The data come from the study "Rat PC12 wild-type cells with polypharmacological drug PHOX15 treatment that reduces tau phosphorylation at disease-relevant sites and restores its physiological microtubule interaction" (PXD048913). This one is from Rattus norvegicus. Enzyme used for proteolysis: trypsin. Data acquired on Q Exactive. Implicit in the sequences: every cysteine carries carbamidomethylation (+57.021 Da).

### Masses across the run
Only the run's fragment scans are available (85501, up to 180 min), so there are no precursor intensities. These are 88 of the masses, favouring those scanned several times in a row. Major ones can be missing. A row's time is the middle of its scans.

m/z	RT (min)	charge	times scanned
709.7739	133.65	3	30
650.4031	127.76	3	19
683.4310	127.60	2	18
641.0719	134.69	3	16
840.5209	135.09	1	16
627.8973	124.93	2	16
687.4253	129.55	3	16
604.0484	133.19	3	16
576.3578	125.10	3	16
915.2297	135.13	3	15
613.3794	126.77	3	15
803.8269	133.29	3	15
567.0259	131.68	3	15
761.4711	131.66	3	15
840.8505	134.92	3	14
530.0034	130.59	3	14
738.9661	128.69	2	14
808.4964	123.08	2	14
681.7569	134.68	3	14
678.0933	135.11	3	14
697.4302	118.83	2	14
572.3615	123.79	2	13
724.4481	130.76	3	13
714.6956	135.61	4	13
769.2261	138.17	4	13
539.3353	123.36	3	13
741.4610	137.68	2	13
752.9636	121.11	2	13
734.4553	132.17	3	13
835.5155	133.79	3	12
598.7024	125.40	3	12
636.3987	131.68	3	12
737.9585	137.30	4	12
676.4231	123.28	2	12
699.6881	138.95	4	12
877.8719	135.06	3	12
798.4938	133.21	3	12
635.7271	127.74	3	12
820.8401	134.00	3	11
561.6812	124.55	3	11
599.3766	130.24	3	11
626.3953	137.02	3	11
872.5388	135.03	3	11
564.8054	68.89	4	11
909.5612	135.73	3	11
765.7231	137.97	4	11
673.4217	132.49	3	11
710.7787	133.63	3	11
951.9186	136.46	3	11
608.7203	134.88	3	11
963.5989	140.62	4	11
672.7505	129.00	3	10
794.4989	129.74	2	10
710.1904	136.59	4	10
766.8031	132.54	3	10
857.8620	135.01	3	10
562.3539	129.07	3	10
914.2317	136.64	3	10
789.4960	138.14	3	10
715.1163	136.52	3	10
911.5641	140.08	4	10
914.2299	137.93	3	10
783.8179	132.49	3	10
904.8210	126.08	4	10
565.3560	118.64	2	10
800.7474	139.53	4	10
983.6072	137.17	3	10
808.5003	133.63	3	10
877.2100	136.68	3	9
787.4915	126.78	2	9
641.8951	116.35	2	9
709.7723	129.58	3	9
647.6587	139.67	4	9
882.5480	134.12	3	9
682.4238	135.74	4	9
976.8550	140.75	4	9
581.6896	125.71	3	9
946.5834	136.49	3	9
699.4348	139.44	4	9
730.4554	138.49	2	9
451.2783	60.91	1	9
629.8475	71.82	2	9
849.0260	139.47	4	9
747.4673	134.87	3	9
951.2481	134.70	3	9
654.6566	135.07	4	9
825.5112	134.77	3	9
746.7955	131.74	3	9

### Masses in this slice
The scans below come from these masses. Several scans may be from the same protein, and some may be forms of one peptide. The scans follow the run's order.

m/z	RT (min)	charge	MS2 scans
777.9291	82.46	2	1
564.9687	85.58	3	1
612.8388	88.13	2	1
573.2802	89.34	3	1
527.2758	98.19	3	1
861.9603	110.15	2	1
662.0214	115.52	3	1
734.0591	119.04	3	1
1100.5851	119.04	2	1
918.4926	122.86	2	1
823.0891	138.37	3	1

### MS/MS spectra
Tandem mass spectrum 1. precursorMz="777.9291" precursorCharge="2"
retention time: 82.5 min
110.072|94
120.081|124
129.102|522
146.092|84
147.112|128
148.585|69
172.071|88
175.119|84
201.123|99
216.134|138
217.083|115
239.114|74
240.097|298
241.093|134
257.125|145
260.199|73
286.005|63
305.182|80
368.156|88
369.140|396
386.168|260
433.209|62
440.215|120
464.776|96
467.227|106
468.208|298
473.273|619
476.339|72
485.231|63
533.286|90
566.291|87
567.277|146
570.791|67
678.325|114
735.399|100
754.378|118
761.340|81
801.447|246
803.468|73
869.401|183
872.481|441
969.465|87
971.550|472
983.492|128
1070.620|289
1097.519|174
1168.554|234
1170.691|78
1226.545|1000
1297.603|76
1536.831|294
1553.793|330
Peptide: QQEVVVAGASLPASAK (0.99)
Protein: a variant or close relative of Golgi resident protein GCP60 (Acbd3, Q7TNY6)
Marked peaks:
129.102 → y1-H2O
147.112 → y1
201.123 → y2-NH3
239.114 → b2-H2O
240.097 → b2-NH3
257.125 → b2
305.182 → y3
368.156 → b3-H2O
369.140 → b3-NH3
386.168 → b3
467.227 → b4-H2O
468.208 → b4-NH3
473.273 → y5
485.231 → b4
566.291 → b5-H2O
567.277 → b5-NH3
801.447 → y9
872.481 → y10
971.550 → y11
1070.620 → y12

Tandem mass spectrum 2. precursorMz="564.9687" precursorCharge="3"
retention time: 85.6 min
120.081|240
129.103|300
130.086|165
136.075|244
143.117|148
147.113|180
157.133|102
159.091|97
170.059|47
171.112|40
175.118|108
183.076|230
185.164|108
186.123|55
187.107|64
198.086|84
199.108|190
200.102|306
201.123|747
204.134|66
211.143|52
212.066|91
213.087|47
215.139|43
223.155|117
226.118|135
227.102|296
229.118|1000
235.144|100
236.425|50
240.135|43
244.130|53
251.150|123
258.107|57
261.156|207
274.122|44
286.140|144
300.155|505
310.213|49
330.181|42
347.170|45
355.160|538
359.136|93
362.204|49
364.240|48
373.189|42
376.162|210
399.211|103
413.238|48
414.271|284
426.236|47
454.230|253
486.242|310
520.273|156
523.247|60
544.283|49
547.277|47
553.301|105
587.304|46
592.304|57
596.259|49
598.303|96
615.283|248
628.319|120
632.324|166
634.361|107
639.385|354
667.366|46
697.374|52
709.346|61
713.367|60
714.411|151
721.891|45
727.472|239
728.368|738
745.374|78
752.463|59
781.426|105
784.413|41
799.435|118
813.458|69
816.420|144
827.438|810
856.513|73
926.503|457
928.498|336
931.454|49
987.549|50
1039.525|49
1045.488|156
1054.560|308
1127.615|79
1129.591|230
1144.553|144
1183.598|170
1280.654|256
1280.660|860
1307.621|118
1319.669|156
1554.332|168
Peptide: VEALPEQVVLESHSR (0.99)
Protein: Nucleus accumbens-associated protein 1 (Nacc1, O35260)
Marked peaks:
175.118 → y1
201.123 → a2
229.118 → b2
300.155 → b3
355.160 → internal-PEQ
399.211 → y3
413.238 → b4
454.230 → internal-PEQV
486.242 → y4
553.301 → internal-PEQVV
592.304 → y10++
615.283 → y5
632.324 → y11-NH3++
697.374 → y12++
728.368 → y6
827.438 → y7
926.503 → y8
1054.560 → y9
1183.598 → y10
1280.660 → y11

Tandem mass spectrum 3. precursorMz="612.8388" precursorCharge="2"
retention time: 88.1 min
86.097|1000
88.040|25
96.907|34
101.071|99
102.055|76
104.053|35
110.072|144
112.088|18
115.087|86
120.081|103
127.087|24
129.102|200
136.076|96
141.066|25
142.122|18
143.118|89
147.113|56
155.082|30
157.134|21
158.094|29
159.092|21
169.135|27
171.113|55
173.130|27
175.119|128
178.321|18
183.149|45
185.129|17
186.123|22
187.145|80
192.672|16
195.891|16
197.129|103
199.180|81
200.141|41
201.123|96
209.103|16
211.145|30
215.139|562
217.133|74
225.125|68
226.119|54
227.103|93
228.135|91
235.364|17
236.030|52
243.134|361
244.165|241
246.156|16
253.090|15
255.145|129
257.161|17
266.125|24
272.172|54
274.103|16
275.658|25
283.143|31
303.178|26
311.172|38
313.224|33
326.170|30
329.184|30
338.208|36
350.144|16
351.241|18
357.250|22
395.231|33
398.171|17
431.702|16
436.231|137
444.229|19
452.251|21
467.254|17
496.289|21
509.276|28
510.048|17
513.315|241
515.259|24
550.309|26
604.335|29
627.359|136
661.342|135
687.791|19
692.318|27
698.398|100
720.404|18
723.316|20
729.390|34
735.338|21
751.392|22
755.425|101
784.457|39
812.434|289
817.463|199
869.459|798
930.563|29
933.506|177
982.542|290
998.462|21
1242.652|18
Peptide: ELLGGGANPLQR (0.99)
Protein: Mitochondrial disaggregase (Clpb, Q9WTT2)
Marked peaks:
86.097 → imm L/I
101.071 → imm Q
102.055 → a1
112.088 → imm R-NH3
143.118 → internal-LG-CO
158.094 → y1-NH3
171.113 → internal-LG
175.119 → y1
183.149 → internal-PL-CO
211.145 → internal-PL
215.139 → a2
225.125 → b2-H2O
228.135 → internal-LGG
243.134 → b2
303.178 → y2
338.208 → b3-H2O
395.231 → b4-H2O
452.251 → b5-H2O
496.289 → y4-NH3
509.276 → b6-H2O
513.315 → y4
627.359 → y5
698.398 → y6
812.434 → y8
869.459 → y9
982.542 → y10

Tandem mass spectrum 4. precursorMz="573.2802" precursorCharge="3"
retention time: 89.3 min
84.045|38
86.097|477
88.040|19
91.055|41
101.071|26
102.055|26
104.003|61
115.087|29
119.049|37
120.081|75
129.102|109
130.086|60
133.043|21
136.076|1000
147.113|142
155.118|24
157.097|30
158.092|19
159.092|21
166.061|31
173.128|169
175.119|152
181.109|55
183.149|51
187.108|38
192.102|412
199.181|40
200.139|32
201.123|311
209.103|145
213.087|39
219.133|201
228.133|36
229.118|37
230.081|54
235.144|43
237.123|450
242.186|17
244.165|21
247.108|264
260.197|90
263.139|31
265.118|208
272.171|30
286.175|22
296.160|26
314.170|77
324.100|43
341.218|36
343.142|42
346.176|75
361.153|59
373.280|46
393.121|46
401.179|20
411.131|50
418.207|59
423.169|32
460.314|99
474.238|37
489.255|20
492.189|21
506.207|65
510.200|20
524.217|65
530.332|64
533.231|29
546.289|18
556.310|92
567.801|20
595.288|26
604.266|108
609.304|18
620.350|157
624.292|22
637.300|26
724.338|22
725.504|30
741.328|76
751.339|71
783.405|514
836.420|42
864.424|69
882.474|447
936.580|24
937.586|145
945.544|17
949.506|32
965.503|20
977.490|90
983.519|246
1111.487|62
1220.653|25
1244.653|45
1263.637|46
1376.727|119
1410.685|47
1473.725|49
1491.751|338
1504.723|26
Peptide: RNAFMMLIHADQDR (0.90)
Protein: Coatomer subunit beta (Copb1, P23514)
Marked peaks:
84.045 → imm Q-NH3
86.097 → imm L/I
88.040 → imm D
101.071 → imm Q
120.081 → imm F
158.092 → y1-NH3
175.119 → y1
401.179 → y3-NH3
418.207 → y3
489.255 → b4
533.231 → y4
604.266 → y5
724.338 → y12++
741.328 → y6
751.339 → b6
864.424 → b7
949.506 → a8
977.490 → b8
1410.685 → b12-H2O
Probable second peptide in the scan: YTVYCSLIK, 2+, precursor 573.80. Ions: y1 147.113, y2 260.197, b2 265.118, y3 373.280, y4 460.314, y6 783.405, y7 882.474, y8 983.519

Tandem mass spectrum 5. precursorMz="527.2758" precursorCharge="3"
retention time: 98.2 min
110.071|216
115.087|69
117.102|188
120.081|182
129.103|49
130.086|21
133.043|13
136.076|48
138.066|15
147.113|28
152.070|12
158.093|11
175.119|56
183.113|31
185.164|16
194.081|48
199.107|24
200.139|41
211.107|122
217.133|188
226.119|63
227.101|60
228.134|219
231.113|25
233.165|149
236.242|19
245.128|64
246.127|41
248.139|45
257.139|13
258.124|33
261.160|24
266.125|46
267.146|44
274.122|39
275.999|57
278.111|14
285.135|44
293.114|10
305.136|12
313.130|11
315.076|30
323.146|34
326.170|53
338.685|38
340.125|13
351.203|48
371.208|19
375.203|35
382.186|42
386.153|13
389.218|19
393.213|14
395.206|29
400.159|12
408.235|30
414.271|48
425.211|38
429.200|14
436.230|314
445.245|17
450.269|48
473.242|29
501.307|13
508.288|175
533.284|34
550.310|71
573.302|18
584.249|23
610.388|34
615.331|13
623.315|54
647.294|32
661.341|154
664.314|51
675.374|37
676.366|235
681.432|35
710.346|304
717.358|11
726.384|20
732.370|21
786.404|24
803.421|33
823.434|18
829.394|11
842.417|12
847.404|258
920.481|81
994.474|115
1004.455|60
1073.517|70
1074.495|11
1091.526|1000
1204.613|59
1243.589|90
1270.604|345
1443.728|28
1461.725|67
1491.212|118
Peptide: CIYNLLQSSSPAVK (0.90)
Protein: Coatomer subunit beta (Copb1, P23514)
Marked peaks:
129.103 → y1-H2O
130.086 → y1-NH3
133.043 → a1
136.076 → imm Y
147.113 → y1
246.127 → a2
274.122 → b2
393.213 → y8-H2O++
414.271 → y4
501.307 → y5
647.294 → b5-NH3
664.314 → b5
675.374 → y7
786.404 → y8-NH3
803.421 → y8
Probable second peptide in the scan: VQFIPFHSDLGYR, 3+, precursor 526.94. Ions: y1 175.119, b2 228.134, b3 375.203, y3 395.206, y4 508.288, y5 623.315, y6 710.346, y7 847.404, y8 994.474, y9 1091.526, y10 1204.613

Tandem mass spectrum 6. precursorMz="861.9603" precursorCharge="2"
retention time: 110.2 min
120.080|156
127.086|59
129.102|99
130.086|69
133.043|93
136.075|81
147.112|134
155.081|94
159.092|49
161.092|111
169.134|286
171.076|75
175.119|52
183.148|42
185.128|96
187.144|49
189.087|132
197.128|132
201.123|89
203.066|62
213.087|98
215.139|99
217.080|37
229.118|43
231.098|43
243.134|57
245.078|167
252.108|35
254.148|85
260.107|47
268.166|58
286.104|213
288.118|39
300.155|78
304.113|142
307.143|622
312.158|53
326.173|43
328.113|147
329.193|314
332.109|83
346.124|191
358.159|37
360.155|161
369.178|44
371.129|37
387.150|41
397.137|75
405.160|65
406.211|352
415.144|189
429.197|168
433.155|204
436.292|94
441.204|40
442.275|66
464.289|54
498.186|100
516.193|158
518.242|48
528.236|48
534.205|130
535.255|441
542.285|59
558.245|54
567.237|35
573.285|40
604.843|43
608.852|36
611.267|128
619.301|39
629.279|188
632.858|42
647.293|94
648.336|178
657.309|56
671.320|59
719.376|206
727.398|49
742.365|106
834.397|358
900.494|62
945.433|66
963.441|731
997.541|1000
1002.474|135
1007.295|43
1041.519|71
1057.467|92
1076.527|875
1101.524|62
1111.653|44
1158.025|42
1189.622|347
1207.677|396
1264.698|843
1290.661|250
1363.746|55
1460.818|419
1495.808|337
Peptide: FDPVGPLPGSNSLLPGR (0.99)
Protein: F-box only protein 7 (Fbxo7, Q68FS3)
Marked peaks:
120.080 → imm F
175.119 → y1
254.148 → internal-PVG
268.166 → internal-GPL
329.193 → y3
360.155 → b3
369.178 → internal-DPVG
442.275 → y4
464.289 → internal-PVGPL
632.858 → y13++
900.494 → y9
997.541 → y10
1207.677 → y12
1264.698 → y13
1460.818 → y15
Probable second peptide in the scan: TSDETLLEDAIEVCK, 2+, precursor 861.91. Ions: y1 147.112, b2 189.087, b3 304.113, y2 307.143, y3 406.211, b4 433.155, b5 534.205, y4 535.255, y5 648.336, y6 719.376, y7 834.397, y8 963.441, y9 1076.527, y11 1290.661

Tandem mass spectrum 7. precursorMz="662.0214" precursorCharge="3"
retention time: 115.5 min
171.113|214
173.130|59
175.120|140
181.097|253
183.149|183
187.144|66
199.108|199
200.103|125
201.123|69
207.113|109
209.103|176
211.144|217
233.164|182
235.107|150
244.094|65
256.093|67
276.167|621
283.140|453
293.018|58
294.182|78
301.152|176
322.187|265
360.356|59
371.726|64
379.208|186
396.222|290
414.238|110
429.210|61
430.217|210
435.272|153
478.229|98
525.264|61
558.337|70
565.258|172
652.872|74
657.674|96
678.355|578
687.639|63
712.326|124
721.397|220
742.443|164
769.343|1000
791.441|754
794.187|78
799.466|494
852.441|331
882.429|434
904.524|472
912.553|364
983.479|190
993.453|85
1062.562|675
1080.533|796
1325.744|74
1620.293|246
Peptide: AHLIQDLLPTLGFSSDTR (0.99)
Protein: F-box only protein 7 (Fbxo7, Q68FS3)
Marked peaks:
171.113 → internal-LG
175.120 → y1
181.097 → internal-PT-H2O
183.149 → internal-LP-CO
199.108 → internal-PT
207.113 → internal-FS-CO
209.103 → b2
211.144 → internal-LP
235.107 → internal-FS
244.094 → internal-QD
276.167 → y2
322.187 → b3
396.222 → b7++
435.272 → b4
478.229 → y4
565.258 → y5
678.355 → b6
712.326 → y6
769.343 → y7
791.441 → b7
882.429 → y8
904.524 → b8
983.479 → y9
1080.533 → y10

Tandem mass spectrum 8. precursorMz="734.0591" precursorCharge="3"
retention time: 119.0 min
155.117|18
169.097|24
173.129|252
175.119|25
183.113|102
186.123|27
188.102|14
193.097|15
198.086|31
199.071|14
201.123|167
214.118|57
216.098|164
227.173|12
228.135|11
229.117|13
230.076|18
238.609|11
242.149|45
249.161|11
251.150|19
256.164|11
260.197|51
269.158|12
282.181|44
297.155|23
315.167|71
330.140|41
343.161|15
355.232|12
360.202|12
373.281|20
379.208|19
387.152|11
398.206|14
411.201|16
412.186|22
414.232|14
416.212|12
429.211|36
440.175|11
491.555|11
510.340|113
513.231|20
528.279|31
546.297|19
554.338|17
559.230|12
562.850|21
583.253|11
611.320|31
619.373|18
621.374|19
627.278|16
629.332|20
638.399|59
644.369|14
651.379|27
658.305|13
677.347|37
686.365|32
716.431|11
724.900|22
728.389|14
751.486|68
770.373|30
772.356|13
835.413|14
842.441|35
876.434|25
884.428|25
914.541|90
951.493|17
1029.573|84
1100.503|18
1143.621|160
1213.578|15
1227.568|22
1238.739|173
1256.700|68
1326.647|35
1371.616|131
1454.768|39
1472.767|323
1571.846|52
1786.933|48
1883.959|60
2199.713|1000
Peptide: VTVNTNVTDLNDYLQHILK (0.98)
Protein: Coatomer subunit beta (Copb1, P23514)
Marked peaks:
173.129 → a2
183.113 → b2-H2O
186.123 → internal-VN-CO
188.102 → internal-NT-CO
198.086 → internal-NT-H2O
201.123 → b2
214.118 → internal-VN
216.098 → internal-NT
228.135 → internal-LN
229.117 → internal-DL
230.076 → internal-ND
242.149 → internal-LQ
251.150 → internal-HI
260.197 → y2
282.181 → b3-H2O
297.155 → internal-TVN-H2O
315.167 → internal-TVN
330.140 → internal-NTN
343.161 → internal-DLN
373.281 → y3
379.208 → internal-LQH
414.232 → b4
416.212 → internal-TVNT
429.211 → internal-VNTN
510.340 → y4
611.320 → b6-H2O
621.374 → y5-NH3
629.332 → b6
638.399 → y5
686.365 → y11++
728.389 → b7
751.486 → y6
914.541 → y7
1029.573 → y8
1143.621 → y9
1256.700 → y10
1454.768 → y12-H2O
1472.767 → y12
1571.846 → y13
1786.933 → y15
1883.959 → y16-NH3

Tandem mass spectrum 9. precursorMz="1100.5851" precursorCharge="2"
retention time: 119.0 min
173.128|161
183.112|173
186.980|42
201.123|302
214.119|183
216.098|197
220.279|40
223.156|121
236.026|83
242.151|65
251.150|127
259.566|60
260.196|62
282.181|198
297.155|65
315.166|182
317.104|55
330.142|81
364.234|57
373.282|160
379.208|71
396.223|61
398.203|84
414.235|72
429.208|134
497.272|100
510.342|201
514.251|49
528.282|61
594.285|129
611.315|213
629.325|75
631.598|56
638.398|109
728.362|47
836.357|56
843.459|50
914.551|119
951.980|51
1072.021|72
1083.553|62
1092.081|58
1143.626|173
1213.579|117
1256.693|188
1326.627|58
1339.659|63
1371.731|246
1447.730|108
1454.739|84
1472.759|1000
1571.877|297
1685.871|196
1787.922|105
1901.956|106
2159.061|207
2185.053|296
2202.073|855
Same neutral mass as scan 8, at another charge and at about the same time. Shared peaks include scan 8's y2, y3, y4, y5, y7, y9, y10 and y12.
Peptide: VTVNTNVTDLNDYLQHILK (0.99)
Protein: Coatomer subunit beta (Copb1, P23514)
Marked peaks:
173.128 → a2
183.112 → b2-H2O
201.123 → b2
214.119 → internal-VN
216.098 → internal-NT
223.156 → internal-HI-CO
242.151 → internal-LQ
251.150 → internal-HI
260.196 → y2
282.181 → b3-H2O
297.155 → internal-TVN-H2O
315.166 → internal-TVN
330.142 → internal-NTN
364.234 → internal-HIL
373.282 → y3
379.208 → internal-LQH
396.223 → b4-H2O
414.235 → b4
429.208 → internal-VNTN
497.272 → b5-H2O
510.342 → y4
611.315 → b6-H2O
629.325 → b6
638.398 → y5
843.459 → y14++
914.551 → y7
1092.081 → precursor-NH3++
1143.626 → y9
1256.693 → y10
1371.731 → y11
1454.739 → y12-H2O
1472.759 → y12
1685.871 → y14

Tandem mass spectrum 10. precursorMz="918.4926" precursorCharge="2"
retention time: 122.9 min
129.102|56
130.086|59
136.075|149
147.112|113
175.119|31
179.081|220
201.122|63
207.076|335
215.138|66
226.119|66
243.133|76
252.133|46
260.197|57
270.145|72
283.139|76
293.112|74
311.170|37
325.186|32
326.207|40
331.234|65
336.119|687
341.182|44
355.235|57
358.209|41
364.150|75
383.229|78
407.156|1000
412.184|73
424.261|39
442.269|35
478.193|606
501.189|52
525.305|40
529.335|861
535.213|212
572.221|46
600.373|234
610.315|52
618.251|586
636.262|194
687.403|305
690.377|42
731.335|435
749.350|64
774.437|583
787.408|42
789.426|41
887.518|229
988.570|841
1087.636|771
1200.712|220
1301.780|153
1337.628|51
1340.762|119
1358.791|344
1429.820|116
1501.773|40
Peptide: (carb)-YEAAGTLVTLSSAPTAIK (0.90)
Protein: Coatomer subunit beta (Copb1, P23514)
Marked peaks:
129.102 → y1-H2O
130.086 → y1-NH3
136.075 → imm Y
147.112 → y1
179.081 → a1
201.122 → internal-VT
207.076 → b1
215.138 → internal-TL
252.133 → internal-APT-H2O
260.197 → y2
270.145 → internal-APT
331.234 → y3
336.119 → b2
341.182 → internal-APTA
383.229 → internal-PTAI
407.156 → b3
478.193 → b4
529.335 → y5
535.213 → b5
600.373 → y6
618.251 → b6-H2O
636.262 → b6
687.403 → y7
731.335 → b7-H2O
749.350 → b7
774.437 → y8
887.518 → y9
988.570 → y10
1087.636 → y11
1200.712 → y12
1301.780 → y13
1358.791 → y14
1429.820 → y15

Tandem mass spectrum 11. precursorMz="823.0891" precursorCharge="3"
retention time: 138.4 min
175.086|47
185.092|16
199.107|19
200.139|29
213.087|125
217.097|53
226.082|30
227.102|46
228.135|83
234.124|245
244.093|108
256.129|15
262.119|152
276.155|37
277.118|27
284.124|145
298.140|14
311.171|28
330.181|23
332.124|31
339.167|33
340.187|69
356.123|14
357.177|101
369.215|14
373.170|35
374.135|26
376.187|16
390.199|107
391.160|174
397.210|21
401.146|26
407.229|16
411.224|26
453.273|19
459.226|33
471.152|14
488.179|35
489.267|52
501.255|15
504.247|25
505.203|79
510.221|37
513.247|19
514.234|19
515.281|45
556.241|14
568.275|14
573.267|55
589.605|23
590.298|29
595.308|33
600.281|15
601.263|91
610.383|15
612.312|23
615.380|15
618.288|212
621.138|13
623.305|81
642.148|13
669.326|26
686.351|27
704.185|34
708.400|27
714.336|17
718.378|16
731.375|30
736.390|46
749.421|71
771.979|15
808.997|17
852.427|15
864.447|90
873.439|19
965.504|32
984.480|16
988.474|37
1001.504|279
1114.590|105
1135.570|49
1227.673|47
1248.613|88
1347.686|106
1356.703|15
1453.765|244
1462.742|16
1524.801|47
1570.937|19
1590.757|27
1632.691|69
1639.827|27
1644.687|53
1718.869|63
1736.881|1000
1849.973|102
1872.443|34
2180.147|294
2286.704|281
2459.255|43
Peptide: NFENLIPDAPELIHDFLVNEK (0.99)
Protein: Coatomer subunit beta (Copb1, P23514)
Marked peaks:
185.092 → internal-PD-CO
199.107 → internal-PE-CO
200.139 → internal-NL-CO
213.087 → internal-PD
226.082 → internal-EN-H2O
227.102 → internal-PE
228.135 → internal-NL
234.124 → a2
244.093 → internal-EN
262.119 → b2
276.155 → y2
277.118 → internal-FE
284.124 → internal-PDA
298.140 → internal-APE
339.167 → internal-ENL-H2O
340.187 → internal-PEL
357.177 → internal-ENL
373.170 → y3-NH3
374.135 → b3-NH3
376.187 → internal-DFL
390.199 → y3
391.160 → b3
397.210 → internal-IPDA
411.224 → internal-APEL
453.273 → internal-PELI
488.179 → b4-NH3
489.267 → y4
501.255 → y8++
504.247 → internal-FENL
505.203 → b4
510.221 → internal-PDAPE
513.247 → internal-IHDF
600.281 → b5-H2O
601.263 → b5-NH3
618.288 → b5
623.305 → internal-PDAPEL
714.336 → b6-NH3
718.378 → y12-H2O++
731.375 → b6
749.421 → y6
864.447 → y7
984.480 → y8-NH3
1001.504 → y8
1114.590 → y9
1227.673 → y10
1356.703 → y11
1453.765 → y12
1524.801 → y13
1639.827 → y14
1736.881 → y15
1849.973 → y16

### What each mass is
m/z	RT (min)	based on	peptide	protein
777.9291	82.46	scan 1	QQEVVVAGASLPASAK	a variant or close relative of Acbd3
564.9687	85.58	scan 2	VEALPEQVVLESHSR	Nacc1
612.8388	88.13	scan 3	ELLGGGANPLQR	Clpb
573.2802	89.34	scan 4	RNAFMMLIHADQDR	Copb1
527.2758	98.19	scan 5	CIYNLLQSSSPAVK	Copb1
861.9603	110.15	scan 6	FDPVGPLPGSNSLLPGR	Fbxo7
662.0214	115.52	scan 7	AHLIQDLLPTLGFSSDTR	Fbxo7
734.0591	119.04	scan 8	VTVNTNVTDLNDYLQHILK	Copb1
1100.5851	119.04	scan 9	VTVNTNVTDLNDYLQHILK	Copb1
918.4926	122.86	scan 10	(carb)-YEAAGTLVTLSSAPTAIK	Copb1
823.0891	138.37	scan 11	NFENLIPDAPELIHDFLVNEK	Copb1

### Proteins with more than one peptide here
- Scans 4, 5, 8, 9, 10 and 11: 5 peptides of Coatomer subunit beta (Copb1, P23514). These scans cover residues 165-185, 191-204, 248-279 and 853-871 of its 953 residues.
- Scans 6 and 7: 2 peptides of F-box only protein 7 (Fbxo7, Q68FS3). These scans cover residues 28-45 and 482-498 of its 522 residues.